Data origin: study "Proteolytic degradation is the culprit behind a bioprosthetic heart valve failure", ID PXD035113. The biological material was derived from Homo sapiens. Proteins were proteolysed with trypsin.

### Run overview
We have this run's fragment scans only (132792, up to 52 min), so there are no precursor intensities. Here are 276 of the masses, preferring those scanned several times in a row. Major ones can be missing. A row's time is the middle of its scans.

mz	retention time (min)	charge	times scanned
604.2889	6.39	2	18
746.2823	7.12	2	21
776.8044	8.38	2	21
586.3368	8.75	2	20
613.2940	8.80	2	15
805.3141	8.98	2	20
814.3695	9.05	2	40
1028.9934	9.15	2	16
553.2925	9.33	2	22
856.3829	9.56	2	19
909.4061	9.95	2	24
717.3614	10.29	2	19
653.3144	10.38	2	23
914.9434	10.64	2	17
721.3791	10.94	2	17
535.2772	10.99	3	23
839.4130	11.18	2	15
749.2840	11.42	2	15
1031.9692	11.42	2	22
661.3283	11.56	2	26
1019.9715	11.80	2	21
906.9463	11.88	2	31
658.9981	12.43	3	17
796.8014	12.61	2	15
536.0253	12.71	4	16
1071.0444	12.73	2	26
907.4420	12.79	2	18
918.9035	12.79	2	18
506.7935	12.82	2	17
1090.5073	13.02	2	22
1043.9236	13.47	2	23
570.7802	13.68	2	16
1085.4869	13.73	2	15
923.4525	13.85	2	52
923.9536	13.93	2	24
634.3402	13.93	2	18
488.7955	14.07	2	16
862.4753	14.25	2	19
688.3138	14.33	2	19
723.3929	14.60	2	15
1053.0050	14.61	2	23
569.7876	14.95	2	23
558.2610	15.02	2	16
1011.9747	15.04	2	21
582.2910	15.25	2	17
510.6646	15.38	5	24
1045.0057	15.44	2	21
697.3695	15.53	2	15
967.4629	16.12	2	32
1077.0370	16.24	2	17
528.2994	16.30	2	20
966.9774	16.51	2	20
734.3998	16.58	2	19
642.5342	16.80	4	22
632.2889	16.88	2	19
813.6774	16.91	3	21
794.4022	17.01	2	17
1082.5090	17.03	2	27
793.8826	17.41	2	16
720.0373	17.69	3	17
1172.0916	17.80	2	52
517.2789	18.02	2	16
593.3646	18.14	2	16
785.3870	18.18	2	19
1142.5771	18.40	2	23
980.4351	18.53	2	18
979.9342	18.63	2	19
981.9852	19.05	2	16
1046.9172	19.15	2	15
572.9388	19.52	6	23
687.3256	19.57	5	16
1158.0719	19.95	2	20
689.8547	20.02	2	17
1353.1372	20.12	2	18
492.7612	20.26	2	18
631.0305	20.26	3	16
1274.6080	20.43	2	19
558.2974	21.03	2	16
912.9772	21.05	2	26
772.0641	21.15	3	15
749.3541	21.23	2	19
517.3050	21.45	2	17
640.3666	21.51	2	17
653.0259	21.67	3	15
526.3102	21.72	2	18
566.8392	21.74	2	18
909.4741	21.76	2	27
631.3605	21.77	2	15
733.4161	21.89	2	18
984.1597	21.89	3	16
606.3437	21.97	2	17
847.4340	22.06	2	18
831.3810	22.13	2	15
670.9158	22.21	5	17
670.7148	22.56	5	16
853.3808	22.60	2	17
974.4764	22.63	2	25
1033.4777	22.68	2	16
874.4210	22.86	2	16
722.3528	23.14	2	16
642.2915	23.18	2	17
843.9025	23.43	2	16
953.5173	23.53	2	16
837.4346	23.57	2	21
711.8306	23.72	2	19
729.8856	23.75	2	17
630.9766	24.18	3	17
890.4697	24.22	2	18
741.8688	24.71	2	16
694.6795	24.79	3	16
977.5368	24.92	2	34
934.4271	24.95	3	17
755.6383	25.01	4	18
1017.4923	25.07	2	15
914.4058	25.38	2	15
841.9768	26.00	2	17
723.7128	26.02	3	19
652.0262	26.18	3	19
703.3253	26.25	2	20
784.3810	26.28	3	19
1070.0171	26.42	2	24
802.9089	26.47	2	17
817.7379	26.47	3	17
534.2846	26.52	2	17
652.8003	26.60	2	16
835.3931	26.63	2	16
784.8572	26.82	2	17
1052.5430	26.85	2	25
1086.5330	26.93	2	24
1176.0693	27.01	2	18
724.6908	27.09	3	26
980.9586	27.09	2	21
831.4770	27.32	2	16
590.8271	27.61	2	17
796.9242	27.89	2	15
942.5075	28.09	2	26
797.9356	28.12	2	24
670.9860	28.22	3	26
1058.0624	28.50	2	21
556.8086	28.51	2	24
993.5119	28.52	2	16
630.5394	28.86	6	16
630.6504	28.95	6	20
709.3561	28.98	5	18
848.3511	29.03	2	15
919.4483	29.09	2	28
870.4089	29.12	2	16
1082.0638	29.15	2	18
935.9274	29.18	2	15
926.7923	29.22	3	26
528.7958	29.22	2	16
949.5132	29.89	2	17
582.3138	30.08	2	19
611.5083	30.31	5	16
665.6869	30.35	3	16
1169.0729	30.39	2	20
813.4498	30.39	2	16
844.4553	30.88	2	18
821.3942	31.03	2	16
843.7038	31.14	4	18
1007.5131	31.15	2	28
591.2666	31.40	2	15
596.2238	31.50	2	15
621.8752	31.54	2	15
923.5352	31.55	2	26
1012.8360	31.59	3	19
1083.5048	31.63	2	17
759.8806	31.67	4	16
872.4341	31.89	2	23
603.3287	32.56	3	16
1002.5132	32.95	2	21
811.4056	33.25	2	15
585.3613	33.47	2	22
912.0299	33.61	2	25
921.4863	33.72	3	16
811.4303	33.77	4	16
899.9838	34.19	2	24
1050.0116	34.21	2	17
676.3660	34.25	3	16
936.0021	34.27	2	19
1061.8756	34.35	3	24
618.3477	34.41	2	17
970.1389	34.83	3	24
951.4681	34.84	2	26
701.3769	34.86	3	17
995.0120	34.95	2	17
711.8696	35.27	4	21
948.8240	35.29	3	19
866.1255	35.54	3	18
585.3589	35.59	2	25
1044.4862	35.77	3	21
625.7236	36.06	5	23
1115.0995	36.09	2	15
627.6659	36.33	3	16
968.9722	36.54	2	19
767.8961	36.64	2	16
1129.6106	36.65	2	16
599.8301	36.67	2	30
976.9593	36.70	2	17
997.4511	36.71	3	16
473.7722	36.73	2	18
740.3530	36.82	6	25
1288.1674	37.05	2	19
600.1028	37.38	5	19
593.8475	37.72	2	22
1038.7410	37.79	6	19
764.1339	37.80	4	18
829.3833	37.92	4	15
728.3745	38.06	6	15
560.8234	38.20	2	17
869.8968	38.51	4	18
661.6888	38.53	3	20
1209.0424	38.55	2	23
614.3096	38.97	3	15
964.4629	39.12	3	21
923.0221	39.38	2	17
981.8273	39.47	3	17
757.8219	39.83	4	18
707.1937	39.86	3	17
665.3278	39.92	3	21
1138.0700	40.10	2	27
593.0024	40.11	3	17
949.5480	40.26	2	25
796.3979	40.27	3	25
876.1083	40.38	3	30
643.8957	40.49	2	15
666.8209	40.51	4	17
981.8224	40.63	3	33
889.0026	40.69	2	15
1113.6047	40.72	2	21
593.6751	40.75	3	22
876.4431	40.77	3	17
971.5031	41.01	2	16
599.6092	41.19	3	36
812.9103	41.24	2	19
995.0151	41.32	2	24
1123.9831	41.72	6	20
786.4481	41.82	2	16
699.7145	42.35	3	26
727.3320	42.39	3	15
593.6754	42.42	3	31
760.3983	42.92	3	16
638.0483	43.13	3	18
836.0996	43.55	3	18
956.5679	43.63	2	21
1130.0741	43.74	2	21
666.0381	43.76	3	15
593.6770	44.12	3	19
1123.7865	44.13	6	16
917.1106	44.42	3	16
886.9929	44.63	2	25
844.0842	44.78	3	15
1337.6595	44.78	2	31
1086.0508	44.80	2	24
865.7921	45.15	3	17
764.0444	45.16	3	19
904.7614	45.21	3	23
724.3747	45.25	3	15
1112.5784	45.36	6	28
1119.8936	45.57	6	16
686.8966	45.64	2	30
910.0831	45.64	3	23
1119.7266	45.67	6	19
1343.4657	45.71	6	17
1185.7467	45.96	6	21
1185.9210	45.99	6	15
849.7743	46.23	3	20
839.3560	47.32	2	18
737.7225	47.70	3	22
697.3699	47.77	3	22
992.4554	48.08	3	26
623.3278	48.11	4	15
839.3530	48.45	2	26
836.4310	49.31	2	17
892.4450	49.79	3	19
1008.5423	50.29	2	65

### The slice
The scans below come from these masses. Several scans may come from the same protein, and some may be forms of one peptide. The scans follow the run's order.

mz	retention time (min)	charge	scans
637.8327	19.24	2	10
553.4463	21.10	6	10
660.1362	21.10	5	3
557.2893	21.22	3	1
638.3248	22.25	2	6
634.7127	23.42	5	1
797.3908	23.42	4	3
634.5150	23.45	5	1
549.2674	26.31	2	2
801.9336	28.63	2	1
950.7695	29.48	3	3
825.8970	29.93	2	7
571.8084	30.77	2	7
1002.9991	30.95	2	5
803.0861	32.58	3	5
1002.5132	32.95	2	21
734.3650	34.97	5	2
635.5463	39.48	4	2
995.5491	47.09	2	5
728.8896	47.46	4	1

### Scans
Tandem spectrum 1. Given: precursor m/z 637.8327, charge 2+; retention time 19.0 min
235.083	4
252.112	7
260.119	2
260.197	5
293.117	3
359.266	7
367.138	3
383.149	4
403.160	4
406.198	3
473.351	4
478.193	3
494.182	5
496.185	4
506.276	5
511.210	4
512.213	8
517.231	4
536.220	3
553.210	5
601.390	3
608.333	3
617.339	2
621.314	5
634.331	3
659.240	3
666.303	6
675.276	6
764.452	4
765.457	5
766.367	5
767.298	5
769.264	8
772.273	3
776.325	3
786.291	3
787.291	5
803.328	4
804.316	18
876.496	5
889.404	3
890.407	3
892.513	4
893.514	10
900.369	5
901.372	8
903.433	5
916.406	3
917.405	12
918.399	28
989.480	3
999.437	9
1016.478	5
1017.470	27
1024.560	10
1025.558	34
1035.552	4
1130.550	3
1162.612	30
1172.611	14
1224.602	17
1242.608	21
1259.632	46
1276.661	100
Leading candidate: NHMQYEIVIK (good, 90%)
Protein: Inter-alpha-trypsin inhibitor heavy chain H1 (ITIH1, P19827)
Peaks accounted for: 235.083 b2-NH3, 252.112 b2, 260.197 y2, 359.266 y3, 383.149 b3, 494.182 b4-NH3, 511.210 b4, 601.390 y5, 764.452 y6, 786.291 b6-NH3, 803.328 b6, 892.513 y7, 916.406 b7

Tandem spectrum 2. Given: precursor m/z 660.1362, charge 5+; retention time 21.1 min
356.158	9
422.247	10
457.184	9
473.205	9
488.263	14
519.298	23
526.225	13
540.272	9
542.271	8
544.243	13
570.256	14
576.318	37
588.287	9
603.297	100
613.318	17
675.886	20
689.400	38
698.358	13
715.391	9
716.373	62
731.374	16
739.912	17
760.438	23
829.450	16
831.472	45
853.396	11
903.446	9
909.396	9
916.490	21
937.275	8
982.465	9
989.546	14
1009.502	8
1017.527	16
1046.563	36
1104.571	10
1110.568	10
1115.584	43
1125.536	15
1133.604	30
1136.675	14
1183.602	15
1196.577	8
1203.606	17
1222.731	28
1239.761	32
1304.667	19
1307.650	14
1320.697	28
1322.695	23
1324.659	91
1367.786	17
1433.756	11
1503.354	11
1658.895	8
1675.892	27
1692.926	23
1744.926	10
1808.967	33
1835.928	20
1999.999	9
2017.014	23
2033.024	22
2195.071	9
Leading candidate: KGHVLFRPTVSQQQS[Dehydrated]C[Carbamidomethyl]PTC[Carbamidomethyl]STSLLNGHFK (speculative, 35%)
Protein: Inter-alpha-trypsin inhibitor heavy chain H1 (ITIH1, P19827), if the peptide is right
Peaks accounted for: 422.247 b4, 488.263 y4, 675.886 b12 2+, 698.358 y6-NH3, 715.391 y6, 731.374 y13 2+, 739.912 b13 2+, 829.450 b15-H2O 2+, 1017.527 b18 2+, 1658.895 b15-NH3, 1675.892 b15, 1835.928 b16, 2017.014 b18-NH3

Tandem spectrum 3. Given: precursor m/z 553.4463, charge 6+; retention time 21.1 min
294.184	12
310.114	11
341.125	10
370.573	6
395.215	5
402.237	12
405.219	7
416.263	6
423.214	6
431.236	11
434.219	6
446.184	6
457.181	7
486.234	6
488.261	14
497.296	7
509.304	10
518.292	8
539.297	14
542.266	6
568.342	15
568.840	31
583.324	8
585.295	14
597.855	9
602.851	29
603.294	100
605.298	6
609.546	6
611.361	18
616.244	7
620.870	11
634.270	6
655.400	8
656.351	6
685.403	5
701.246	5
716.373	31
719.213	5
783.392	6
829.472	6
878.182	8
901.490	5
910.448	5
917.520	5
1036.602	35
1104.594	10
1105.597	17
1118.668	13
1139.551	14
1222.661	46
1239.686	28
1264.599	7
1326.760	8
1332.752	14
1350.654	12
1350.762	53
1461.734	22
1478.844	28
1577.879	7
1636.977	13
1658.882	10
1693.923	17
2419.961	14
Leading candidate: KGHVLFRPTVSQQQSC[Carbamidomethyl]PTC[Carbamidomethyl]STSLLN[Deamidated]GHFK (good, 90%)
Protein: Inter-alpha-trypsin inhibitor heavy chain H1 (ITIH1, P19827)
Peaks accounted for: 294.184 y2, 310.114 internal N[Deamidated]GH, 405.219 b4-NH3, 431.236 y3, 457.181 internal N[Deamidated]GHF, 488.261 y4, 568.342 b10 2+, 602.851 b11-H2O 2+, 603.294 y5, 716.373 y6, 829.472 y7, 1036.602 b9, 1118.668 b10-NH3, 1264.599 y11, 1332.752 b12-H2O, 1350.762 b12, 1478.844 b13, 1693.923 b15

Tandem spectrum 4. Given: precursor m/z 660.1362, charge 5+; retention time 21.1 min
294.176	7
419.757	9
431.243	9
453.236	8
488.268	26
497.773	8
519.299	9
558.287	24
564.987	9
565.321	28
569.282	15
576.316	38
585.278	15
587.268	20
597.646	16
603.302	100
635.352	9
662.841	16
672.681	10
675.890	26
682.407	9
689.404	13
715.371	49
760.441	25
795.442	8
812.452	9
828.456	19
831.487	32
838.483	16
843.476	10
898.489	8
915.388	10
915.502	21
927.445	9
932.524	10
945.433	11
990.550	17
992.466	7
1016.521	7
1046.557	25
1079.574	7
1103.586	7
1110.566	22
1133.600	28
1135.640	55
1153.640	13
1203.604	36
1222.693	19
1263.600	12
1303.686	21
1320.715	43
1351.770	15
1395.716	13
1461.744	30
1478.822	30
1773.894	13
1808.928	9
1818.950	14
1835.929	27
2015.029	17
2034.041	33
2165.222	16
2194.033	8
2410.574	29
Leading candidate: KGHVLFRPTVSQQQS[Dehydrated]C[Carbamidomethyl]PTC[Carbamidomethyl]STSLLNGHFK (speculative, 20%) / KGHVLFRPTVSQQQSC[Carbamidomethyl]PT[Dehydrated]C[Carbamidomethyl]STSLLNGHFK (speculative, 15%)
The doubt is over which residue is modified.
Protein: Inter-alpha-trypsin inhibitor heavy chain H1 (ITIH1, P19827), if the peptide is right
Peaks accounted for (best match): 294.176 y2, 419.757 b7 2+, 431.243 y3, 488.268 y4, 585.278 y5-NH3, 675.890 b12 2+, 682.407 b6, 795.442 b14-NH3 2+, 898.489 y8-NH3, 915.502 y8, 1103.586 y10, 1222.693 b11, 1263.600 y11, 1461.744 y13, 1478.822 b13, 1835.929 b16, 2034.041 b18, 2194.033 b19

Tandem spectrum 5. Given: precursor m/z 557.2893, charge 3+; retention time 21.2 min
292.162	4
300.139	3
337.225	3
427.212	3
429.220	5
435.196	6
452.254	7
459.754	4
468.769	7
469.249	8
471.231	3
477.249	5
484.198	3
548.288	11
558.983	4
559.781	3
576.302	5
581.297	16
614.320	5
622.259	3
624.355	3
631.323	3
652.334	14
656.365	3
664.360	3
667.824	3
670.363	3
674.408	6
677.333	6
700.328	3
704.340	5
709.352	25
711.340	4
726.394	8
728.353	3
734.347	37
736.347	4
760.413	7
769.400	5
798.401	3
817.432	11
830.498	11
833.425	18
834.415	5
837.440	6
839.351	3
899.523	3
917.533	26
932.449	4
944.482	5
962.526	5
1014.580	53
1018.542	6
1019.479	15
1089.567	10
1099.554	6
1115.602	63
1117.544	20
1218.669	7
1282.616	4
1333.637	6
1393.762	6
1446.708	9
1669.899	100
Leading candidate: not identified

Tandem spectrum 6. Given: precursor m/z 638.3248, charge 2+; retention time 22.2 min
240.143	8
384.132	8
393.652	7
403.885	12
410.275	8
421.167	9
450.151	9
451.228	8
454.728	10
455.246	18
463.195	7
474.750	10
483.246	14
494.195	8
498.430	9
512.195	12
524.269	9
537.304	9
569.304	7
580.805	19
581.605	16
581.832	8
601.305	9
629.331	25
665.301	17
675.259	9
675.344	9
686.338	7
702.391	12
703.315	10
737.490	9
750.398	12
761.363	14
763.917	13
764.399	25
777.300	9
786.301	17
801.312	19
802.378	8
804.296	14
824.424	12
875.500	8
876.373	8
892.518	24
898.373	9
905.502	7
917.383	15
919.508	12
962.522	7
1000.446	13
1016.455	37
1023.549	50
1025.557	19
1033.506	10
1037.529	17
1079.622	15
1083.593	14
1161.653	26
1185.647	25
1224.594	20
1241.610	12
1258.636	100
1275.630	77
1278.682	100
Against scan 1, the neutral mass is about 0.98 Da heavier. The peaks in common include that scan's y7. Moved by the same mass: that scan's b3 to 384.132, b4 to 512.195, b6 to 804.296, b7 to 917.383.
Leading candidate: N[Deamidated]HMQYEIVIK (firm, 99%)
Protein: Inter-alpha-trypsin inhibitor heavy chain H1 (ITIH1, P19827)
Peaks accounted for: 384.132 b3, 393.652 b6-H2O 2+, 512.195 b4, 580.805 y9 2+, 629.331 parent-H2O 2+, 675.259 b5, 786.301 b6-H2O, 804.296 b6, 875.500 y7-NH3, 892.518 y7, 917.383 b7, 1016.455 b8, 1023.549 y8

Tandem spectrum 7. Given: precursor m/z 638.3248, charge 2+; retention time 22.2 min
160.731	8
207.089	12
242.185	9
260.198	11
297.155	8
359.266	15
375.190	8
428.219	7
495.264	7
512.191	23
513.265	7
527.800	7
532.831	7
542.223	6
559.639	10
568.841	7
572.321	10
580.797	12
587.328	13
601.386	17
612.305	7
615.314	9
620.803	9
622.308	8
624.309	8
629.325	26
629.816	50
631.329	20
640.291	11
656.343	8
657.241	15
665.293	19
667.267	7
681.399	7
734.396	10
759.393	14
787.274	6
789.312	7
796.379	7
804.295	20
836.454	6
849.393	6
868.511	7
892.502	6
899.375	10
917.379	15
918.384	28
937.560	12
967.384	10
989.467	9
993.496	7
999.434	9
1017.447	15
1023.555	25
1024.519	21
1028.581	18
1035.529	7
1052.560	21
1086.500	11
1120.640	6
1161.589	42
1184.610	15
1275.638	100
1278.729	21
The same precursor as scan 6 and at about the same time. The peaks in common include that scan's b4, b6, b7, y7 and y8.
Leading candidate: N[Deamidated]HMQYEIVIK (firm, 98%)
Protein: Inter-alpha-trypsin inhibitor heavy chain H1 (ITIH1, P19827)
Peaks accounted for: 242.185 y2-H2O, 260.198 y2, 359.266 y3, 512.191 b4, 601.386 y5, 629.325 parent-H2O 2+, 629.816 parent-NH3 2+, 657.241 b5-H2O, 787.274 b6-NH3, 804.295 b6, 892.502 y7, 899.375 b7-H2O, 917.379 b7, 999.434 b8-NH3, 1023.555 y8, 1275.638 parent

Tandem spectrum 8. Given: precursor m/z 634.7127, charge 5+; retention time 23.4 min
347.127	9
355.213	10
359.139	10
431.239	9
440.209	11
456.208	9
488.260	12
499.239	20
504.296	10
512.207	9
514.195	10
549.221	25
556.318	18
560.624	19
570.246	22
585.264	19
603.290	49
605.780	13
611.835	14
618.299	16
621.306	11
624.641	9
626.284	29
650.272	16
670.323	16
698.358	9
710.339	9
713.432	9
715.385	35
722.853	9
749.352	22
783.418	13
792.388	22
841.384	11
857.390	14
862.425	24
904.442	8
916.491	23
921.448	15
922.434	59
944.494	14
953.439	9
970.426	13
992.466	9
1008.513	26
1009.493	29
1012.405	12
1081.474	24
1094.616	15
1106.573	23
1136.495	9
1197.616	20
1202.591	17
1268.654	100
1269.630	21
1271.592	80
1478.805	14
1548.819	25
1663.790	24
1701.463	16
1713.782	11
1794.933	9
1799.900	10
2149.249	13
Leading candidate: unknown

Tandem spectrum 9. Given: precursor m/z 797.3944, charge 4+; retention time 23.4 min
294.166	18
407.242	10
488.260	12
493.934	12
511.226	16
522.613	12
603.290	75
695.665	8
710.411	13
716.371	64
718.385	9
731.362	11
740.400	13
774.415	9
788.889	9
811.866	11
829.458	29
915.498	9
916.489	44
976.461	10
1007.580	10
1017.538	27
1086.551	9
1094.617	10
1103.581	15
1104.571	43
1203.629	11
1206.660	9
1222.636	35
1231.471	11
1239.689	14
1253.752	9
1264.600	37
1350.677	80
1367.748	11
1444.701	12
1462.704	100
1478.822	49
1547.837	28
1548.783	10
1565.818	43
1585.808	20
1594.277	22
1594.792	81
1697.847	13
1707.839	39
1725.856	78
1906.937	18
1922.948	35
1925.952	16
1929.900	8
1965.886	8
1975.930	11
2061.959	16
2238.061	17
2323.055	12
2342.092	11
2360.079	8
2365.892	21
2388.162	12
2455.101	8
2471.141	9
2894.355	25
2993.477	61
Leading candidate: GHVLFRPTVSQQQSC[Carbamidomethyl]PTC[Carbamidomethyl]STSLLNGHFK (good, 90%)
Protein: Inter-alpha-trypsin inhibitor heavy chain H1 (ITIH1, P19827)
Peaks accounted for: 407.242 b4, 488.260 y4, 522.613 b14 3+, 710.411 b6, 731.362 y13 2+, 774.415 b14-H2O 2+, 915.498 y8, 1007.580 b9, 1086.551 y10-NH3, 1094.617 b10, 1103.581 y10, 1444.701 y13-NH3, 1548.783 b14-NH3, 1565.818 b14, 1697.847 a15, 1707.839 b15-H2O, 1725.856 b15, 1906.937 b17-NH3, 2342.092 b21-NH3

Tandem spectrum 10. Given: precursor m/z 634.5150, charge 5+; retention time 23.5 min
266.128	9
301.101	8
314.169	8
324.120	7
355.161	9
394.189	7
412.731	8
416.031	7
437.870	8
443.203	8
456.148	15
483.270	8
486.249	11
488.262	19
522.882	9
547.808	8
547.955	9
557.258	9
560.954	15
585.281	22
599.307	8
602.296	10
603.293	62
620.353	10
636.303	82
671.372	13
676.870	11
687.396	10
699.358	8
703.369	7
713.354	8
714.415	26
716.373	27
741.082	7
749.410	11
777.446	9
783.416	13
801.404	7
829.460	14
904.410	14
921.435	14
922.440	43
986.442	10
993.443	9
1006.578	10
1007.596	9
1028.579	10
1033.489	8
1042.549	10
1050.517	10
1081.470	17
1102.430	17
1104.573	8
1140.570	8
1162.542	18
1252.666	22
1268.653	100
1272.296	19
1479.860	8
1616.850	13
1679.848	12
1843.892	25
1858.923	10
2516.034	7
Leading candidate: GHVLFRPTVSQQQSC[Carbamidomethyl]PT[Dehydrated]C[Carbamidomethyl]STSLLNGHFK (speculative, 30%)
Protein: Inter-alpha-trypsin inhibitor heavy chain H1 (ITIH1, P19827), if the peptide is right
Peaks accounted for: 488.262 y4, 547.808 b10 2+, 585.281 y5-NH3, 602.296 y5, 713.354 y13-H2O 2+, 783.416 b14 2+, 921.435 y24 3+, 1007.596 b9, 1033.489 b18 2+, 1081.470 y19 2+, 1162.542 b21-NH3 2+

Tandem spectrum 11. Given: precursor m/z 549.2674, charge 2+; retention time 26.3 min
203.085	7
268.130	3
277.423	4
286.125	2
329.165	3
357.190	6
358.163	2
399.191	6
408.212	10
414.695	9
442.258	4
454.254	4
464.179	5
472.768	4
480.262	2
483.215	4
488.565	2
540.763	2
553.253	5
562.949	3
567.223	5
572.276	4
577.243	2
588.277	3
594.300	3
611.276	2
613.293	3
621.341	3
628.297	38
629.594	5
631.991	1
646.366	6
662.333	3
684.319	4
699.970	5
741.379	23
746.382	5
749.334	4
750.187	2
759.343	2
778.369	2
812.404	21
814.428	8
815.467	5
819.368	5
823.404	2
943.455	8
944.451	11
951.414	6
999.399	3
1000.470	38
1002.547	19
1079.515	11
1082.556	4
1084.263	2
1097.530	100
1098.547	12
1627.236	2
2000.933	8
Leading candidate: PGMAIGYSSSK (firm, 99%)
Protein: Spermidine synthase (SRM, P19623)
Peaks accounted for: 286.125 b3, 408.212 y4, 540.763 parent-NH3 2+, 553.253 y5-H2O, 611.276 y6-NH3, 628.297 y6, 741.379 y7, 759.343 b8-H2O, 812.404 y8, 943.455 y9, 951.414 b10, 1000.470 y10, 1097.530 parent

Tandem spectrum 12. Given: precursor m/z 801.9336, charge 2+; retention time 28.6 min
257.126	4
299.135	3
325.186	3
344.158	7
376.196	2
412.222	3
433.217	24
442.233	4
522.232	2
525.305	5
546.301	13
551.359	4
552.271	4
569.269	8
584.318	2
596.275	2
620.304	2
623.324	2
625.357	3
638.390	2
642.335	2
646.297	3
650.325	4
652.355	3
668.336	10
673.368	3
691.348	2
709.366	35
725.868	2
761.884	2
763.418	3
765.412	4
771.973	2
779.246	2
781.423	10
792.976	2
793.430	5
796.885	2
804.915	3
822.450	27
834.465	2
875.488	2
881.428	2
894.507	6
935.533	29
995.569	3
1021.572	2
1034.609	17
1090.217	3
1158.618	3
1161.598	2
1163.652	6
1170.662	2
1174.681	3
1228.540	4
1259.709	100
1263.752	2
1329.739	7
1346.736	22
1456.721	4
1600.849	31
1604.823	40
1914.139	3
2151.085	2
Leading candidate: unassigned

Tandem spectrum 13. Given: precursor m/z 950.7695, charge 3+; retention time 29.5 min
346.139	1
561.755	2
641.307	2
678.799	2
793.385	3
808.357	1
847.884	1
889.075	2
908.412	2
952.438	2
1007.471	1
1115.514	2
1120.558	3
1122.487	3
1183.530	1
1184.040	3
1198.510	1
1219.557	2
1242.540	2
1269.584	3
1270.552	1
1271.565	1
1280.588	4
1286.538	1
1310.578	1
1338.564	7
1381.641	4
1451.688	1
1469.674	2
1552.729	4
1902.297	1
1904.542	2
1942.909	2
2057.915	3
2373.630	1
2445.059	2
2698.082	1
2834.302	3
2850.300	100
Leading candidate: ADVQAHGEGQEFSITC[Carbamidomethyl]LVDEEEMKK (good, 90%)
Protein: Inter-alpha-trypsin inhibitor heavy chain H1 (ITIH1, P19827)
Peaks accounted for: 561.755 b11 2+, 678.799 b13 2+, 793.385 y6, 808.357 b8, 908.412 y7, 1007.471 y8, 1120.558 y9, 1122.487 b11, 1183.530 y20 2+, 1184.040 y20 2+ M+1, 1280.588 y10, 1338.564 b13-H2O, 1381.641 y11, 1451.688 b14-H2O, 1469.674 b14, 1552.729 b15-H2O, 1942.909 b18, 2057.915 b19, 2445.059 b22, 2850.300 parent

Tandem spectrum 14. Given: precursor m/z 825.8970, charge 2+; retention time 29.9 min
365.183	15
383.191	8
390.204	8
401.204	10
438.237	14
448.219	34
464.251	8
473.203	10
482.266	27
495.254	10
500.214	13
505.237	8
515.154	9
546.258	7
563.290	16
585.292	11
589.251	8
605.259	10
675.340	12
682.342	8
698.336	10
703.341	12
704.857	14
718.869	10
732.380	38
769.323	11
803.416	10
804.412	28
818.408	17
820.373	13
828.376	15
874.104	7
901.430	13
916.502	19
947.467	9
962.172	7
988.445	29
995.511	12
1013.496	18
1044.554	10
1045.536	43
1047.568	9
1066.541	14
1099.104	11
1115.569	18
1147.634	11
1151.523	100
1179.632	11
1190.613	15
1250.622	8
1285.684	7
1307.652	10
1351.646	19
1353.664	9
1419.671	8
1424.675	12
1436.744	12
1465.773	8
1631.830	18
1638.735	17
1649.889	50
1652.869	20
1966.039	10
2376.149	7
Leading candidate: EGITVYSMQFGGYAK (firm, 99%)
Protein: Heme-binding protein 1 (HEBP1, Q9NRV9)
Peaks accounted for: 383.191 b4-H2O, 401.204 b4, 438.237 y4, 482.266 b5-H2O, 495.254 y5, 901.430 y8, 988.445 y9, 1151.523 y10, 1351.646 y12

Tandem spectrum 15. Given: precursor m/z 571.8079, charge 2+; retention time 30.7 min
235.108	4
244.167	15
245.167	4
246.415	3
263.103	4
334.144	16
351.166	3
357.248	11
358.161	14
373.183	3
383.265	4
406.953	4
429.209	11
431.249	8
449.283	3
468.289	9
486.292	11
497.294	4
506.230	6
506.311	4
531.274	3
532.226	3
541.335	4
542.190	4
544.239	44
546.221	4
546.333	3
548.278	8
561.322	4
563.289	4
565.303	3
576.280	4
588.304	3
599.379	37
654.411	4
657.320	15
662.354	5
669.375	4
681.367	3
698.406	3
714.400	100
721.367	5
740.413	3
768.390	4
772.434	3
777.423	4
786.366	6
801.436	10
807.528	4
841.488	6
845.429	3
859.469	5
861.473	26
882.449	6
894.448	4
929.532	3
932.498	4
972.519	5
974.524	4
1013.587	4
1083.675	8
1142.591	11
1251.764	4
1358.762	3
Leading candidate: [Glu->pyro-Glu]-EVAFDLEIPK (fair, 75%)
Protein: Inter-alpha-trypsin inhibitor heavy chain H1 (ITIH1, P19827), if the peptide is right
Peaks accounted for: 235.108 internal FD-CO, 244.167 y2, 263.103 internal FD, 357.248 y3, 358.161 internal DLE, 429.209 b4, 468.289 y4-H2O, 486.292 y4, 544.239 b5, 563.289 parent-NH3 2+, 599.379 y5, 657.320 b6, 714.400 y6, 786.366 b7, 861.473 y7, 932.498 y8

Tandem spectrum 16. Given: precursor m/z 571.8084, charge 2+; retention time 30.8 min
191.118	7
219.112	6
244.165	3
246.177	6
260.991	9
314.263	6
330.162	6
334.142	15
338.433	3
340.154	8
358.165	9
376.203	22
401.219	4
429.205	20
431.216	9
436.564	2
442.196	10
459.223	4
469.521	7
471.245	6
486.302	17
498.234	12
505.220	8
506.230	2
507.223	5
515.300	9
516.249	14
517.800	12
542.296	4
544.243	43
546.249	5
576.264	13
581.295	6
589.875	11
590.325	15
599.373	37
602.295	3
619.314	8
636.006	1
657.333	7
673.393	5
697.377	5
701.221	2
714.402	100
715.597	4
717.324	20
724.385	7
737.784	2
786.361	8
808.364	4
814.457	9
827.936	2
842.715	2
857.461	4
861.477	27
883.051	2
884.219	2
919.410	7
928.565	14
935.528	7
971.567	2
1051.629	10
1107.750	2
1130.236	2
Leading candidate: E[Dehydrated]VAFDLEIPK (good, 85%)
Protein: Inter-alpha-trypsin inhibitor heavy chain H1 (ITIH1, P19827)
Peaks accounted for: 244.165 y2, 334.142 internal AFD, 401.219 a4, 429.205 b4, 471.245 internal DLEI, 544.243 b5, 599.373 y5, 657.333 b6, 697.377 y6-NH3, 714.402 y6, 786.361 b7, 861.477 y7

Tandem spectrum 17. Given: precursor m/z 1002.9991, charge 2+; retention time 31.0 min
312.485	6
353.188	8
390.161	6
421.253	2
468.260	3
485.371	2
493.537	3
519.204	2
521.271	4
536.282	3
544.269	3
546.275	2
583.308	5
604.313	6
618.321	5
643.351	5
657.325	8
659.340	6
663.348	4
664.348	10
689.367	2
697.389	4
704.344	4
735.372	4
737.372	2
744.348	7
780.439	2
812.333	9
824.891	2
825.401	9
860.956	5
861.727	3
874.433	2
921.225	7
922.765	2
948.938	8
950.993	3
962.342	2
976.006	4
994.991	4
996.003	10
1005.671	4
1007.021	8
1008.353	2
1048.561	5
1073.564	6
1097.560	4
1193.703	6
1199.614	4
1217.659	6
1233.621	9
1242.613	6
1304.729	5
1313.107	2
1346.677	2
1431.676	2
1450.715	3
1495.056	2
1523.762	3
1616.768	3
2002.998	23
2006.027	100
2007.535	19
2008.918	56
Leading candidate: GSLVQASEAN[Deamidated]LQAAQDFVR (tentative, 50%) / GSLVQASEANLQ[Deamidated]AAQDFVR (speculative, 25%)
The doubt is over which residue is modified.
Protein: Inter-alpha-trypsin inhibitor heavy chain H1 (ITIH1, P19827), if the peptide is right
Peaks accounted for (best match): 421.253 y3, 536.282 y4, 643.351 b7, 664.348 y5, 735.372 y6, 824.891 y15 2+, 825.401 b9-H2O, 874.433 y16 2+, 1199.614 b12, 1233.621 y11, 1431.676 y13-H2O

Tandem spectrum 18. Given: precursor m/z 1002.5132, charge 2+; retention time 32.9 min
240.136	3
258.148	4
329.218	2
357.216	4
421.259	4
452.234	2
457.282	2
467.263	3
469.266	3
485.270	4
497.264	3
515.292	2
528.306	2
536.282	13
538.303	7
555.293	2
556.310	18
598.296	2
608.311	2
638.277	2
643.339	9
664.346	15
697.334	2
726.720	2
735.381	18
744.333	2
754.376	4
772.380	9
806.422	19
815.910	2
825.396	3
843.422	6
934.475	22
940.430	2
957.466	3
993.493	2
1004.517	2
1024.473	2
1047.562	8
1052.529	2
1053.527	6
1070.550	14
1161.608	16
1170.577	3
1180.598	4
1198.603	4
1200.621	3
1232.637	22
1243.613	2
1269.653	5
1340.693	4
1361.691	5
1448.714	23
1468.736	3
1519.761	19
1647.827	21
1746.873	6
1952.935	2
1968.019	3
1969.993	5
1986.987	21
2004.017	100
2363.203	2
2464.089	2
Leading candidate: GSLVQASEANLQAAQDFVR (firm, 99%)
Protein: Inter-alpha-trypsin inhibitor heavy chain H1 (ITIH1, P19827)
Peaks accounted for: 240.136 b3-H2O, 258.148 b3, 329.218 a4, 357.216 b4, 421.259 y3, 467.263 b5-H2O, 485.270 b5, 536.282 y4, 538.303 b6-H2O, 556.310 b6, 608.311 y11-NH3 2+, 643.339 b7, 664.346 y5, 735.381 y6, 754.376 b8-H2O, 772.380 b8, 806.422 y7, 815.910 y15-NH3 2+, 825.396 b9-H2O, 843.422 b9, 934.475 y8, 940.430 b10-NH3, 957.466 b10, 993.493 parent-H2O 2+, 1047.562 y9, 1052.529 b11-H2O, 1053.527 b11-NH3, 1070.550 b11, 1161.608 y10, 1180.598 b12-H2O, 1198.603 b12, 1232.637 y11, 1269.653 b13, 1340.693 b14, 1361.691 y12, 1448.714 y13, 1468.736 b15, 1519.761 y14, 1647.827 y15, 1746.873 y16, 2004.017 parent

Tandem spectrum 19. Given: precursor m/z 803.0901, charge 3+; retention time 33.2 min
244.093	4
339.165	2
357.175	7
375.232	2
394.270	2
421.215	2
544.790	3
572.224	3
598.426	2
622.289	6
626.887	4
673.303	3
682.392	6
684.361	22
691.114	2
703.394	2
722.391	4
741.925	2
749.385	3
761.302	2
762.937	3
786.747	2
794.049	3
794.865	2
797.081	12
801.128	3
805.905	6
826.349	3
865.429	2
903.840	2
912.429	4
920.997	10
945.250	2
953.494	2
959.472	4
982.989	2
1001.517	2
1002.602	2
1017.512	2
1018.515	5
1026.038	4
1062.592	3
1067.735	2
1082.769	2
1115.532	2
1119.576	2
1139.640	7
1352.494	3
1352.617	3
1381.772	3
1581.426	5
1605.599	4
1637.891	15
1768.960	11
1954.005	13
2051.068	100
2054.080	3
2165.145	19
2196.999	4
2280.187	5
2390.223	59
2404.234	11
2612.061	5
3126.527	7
Leading candidate: QDLPNAMNAAEITDKLGLHSLR (good, 90%)
Protein: ADP-ribosylation factor 1 (ARF1, P84077) (or a close relative)
Peaks accounted for: 244.093 b2, 339.165 b3-H2O, 357.175 b3, 375.232 y3, 622.289 b6-NH3, 682.392 y6, 684.361 y19 3+, 797.081 parent-H2O 3+, 1017.512 y19-NH3 2+, 1026.038 y19 2+, 1139.640 y10, 1352.617 b13-NH3, 1381.772 y12, 1637.891 y15, 1768.960 y16, 1954.005 y18, 2051.068 y19

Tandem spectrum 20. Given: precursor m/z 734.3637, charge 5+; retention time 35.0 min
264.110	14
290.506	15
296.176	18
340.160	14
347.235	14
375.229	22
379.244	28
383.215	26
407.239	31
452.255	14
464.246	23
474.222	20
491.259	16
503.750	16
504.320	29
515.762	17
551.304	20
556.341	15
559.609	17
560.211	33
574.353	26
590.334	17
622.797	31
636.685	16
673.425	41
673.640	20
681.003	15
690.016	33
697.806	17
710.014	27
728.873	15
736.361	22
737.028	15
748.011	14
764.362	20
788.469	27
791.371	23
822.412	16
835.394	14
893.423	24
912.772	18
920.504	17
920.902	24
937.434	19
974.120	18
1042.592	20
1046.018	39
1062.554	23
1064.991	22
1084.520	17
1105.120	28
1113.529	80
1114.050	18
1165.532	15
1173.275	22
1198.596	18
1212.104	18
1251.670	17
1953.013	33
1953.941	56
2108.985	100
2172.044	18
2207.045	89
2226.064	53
Leading candidate: unassigned

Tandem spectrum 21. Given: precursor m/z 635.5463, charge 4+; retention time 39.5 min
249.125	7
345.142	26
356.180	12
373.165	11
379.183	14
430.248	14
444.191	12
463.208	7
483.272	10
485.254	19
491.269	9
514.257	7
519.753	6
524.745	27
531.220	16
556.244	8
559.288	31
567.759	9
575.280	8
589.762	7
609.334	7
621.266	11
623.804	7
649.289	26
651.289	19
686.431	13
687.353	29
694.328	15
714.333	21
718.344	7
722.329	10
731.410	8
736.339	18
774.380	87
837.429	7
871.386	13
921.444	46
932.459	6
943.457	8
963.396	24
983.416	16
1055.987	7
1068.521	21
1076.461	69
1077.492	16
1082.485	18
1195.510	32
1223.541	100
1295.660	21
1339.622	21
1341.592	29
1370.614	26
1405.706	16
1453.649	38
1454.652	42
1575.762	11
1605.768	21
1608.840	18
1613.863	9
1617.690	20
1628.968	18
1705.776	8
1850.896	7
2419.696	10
Leading candidate: IC[Carbamidomethyl]THHPGC[Carbamidomethyl]LFFTFFSQEWPK (firm, 99%)
Protein: Coagulation factor XI (F11, P03951)
Peaks accounted for: 249.125 internal FT, 345.142 internal SQE, 379.183 y6-NH3 2+, 430.248 y3, 444.191 internal QEW, 531.220 internal SQEW, 559.288 y4, 649.289 b5, 687.353 y5, 722.329 y17 3+, 736.339 b12 2+, 774.380 y6, 921.444 y7, 963.396 b8, 1068.521 y8, 1076.461 b9, 1223.541 b10, 1370.614 b11, 1453.649 b12-H2O, 1454.652 b12-H2O M+1

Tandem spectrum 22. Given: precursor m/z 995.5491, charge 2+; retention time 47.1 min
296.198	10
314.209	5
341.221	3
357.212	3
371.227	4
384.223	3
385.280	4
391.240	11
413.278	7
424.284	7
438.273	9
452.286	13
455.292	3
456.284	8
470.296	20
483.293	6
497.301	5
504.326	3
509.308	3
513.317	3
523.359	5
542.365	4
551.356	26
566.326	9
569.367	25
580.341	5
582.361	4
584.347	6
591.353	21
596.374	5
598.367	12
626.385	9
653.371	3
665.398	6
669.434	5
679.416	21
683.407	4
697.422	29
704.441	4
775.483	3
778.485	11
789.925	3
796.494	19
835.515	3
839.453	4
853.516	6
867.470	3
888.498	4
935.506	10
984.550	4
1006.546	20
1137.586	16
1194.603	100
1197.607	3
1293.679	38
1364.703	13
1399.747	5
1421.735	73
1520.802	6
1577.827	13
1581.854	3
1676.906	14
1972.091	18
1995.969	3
Leading candidate: ITVVGVGAVGMAC[Carbamidomethyl]AISILMK (firm, 99%)
Protein: L-lactate dehydrogenase A chain (LDHA, P00338)
Peaks accounted for: 296.198 b3-H2O, 314.209 b3, 357.212 internal TVVG, 385.280 a4, 391.240 y3, 413.278 b4, 452.286 b5-H2O, 470.296 b5, 504.326 y4, 551.356 b6-H2O, 569.367 b6, 591.353 y5, 626.385 b7, 669.434 a8, 679.416 b8-H2O, 697.422 b8, 704.441 y6, 775.483 y7, 778.485 b9-H2O, 796.494 b9, 835.515 b10-H2O, 853.516 b10, 888.498 y18 2+, 935.506 y8, 984.550 b11, 1006.546 y9, 1137.586 y10, 1194.603 y11, 1197.607 b13-H2O, 1293.679 y12, 1364.703 y13, 1399.747 b15, 1421.735 y14, 1520.802 y15, 1577.827 y16, 1581.854 b17-H2O, 1676.906 y17

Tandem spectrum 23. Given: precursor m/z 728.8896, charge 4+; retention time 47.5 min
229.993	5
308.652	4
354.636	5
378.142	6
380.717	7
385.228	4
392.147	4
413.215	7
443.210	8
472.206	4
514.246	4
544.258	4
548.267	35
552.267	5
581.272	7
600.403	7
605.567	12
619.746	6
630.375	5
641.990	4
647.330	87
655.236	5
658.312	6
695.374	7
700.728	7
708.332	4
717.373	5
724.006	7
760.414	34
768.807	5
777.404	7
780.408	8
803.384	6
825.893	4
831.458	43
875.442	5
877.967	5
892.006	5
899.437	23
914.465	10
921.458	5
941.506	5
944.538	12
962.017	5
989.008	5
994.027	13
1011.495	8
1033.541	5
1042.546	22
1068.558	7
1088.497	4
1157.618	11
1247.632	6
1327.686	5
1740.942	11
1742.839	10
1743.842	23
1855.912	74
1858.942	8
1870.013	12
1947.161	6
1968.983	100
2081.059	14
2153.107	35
Leading candidate: DIVDSIKGELSGHFEDLLLAIVNC[Carbamidomethyl]VR (good, 90%)
Protein: Annexin A3 (ANXA3, P12429)
Peaks accounted for: 380.717 y6 2+, 392.147 internal FED, 443.210 b4, 548.267 y4, 647.330 y5, 760.414 y6, 831.458 y7, 944.538 y8, 1068.558 b20-NH3 2+, 1157.618 b11, 1742.839 b16, 1855.912 b17, 1968.983 b18, 2153.107 b20

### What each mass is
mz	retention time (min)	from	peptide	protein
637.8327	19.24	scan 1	NHMQYEIVIK	ITIH1
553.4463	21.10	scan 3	KGHVLFRPTVSQQQSC[Carbamidomethyl]PTC[Carbamidomethyl]STSLLN[Deamidated]GHFK	ITIH1
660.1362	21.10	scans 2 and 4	KGHVLFRPTVSQQQS[Dehydrated]C[Carbamidomethyl]PTC[Carbamidomethyl]STSLLNGHFK (only a guess)	ITIH1, if the peptide is right
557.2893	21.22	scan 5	unknown	-
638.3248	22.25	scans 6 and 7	N[Deamidated]HMQYEIVIK	ITIH1
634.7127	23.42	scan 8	unknown	-
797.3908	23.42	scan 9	GHVLFRPTVSQQQSC[Carbamidomethyl]PTC[Carbamidomethyl]STSLLNGHFK	ITIH1
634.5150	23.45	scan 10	GHVLFRPTVSQQQSC[Carbamidomethyl]PT[Dehydrated]C[Carbamidomethyl]STSLLNGHFK (only a guess)	ITIH1, if the peptide is right
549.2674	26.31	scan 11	PGMAIGYSSSK	SRM
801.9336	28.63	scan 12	unknown	-
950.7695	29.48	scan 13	ADVQAHGEGQEFSITC[Carbamidomethyl]LVDEEEMKK	ITIH1
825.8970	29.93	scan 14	EGITVYSMQFGGYAK	HEBP1
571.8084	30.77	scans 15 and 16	E[Dehydrated]VAFDLEIPK	ITIH1
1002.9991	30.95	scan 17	GSLVQASEAN[Deamidated]LQAAQDFVR (only a guess)	ITIH1, if the peptide is right
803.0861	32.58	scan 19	QDLPNAMNAAEITDKLGLHSLR	ARF1 (or a close relative)
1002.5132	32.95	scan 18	GSLVQASEANLQAAQDFVR	ITIH1
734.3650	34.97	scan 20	unknown	-
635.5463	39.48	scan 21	IC[Carbamidomethyl]THHPGC[Carbamidomethyl]LFFTFFSQEWPK	F11
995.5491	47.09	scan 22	ITVVGVGAVGMAC[Carbamidomethyl]AISILMK	LDHA
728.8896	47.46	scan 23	DIVDSIKGELSGHFEDLLLAIVNC[Carbamidomethyl]VR	ANXA3

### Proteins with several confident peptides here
- Scans 1, 3, 6, 7, 9, 13, 16 and 18: 6 peptides of Inter-alpha-trypsin inhibitor heavy chain H1 (ITIH1, P19827). These scans cover residues 84-93, 171-180, 229-257, 342-360 and 525-549 of its 911 residues. Scans 2, 4, 10, 15 and 17 may belong here too.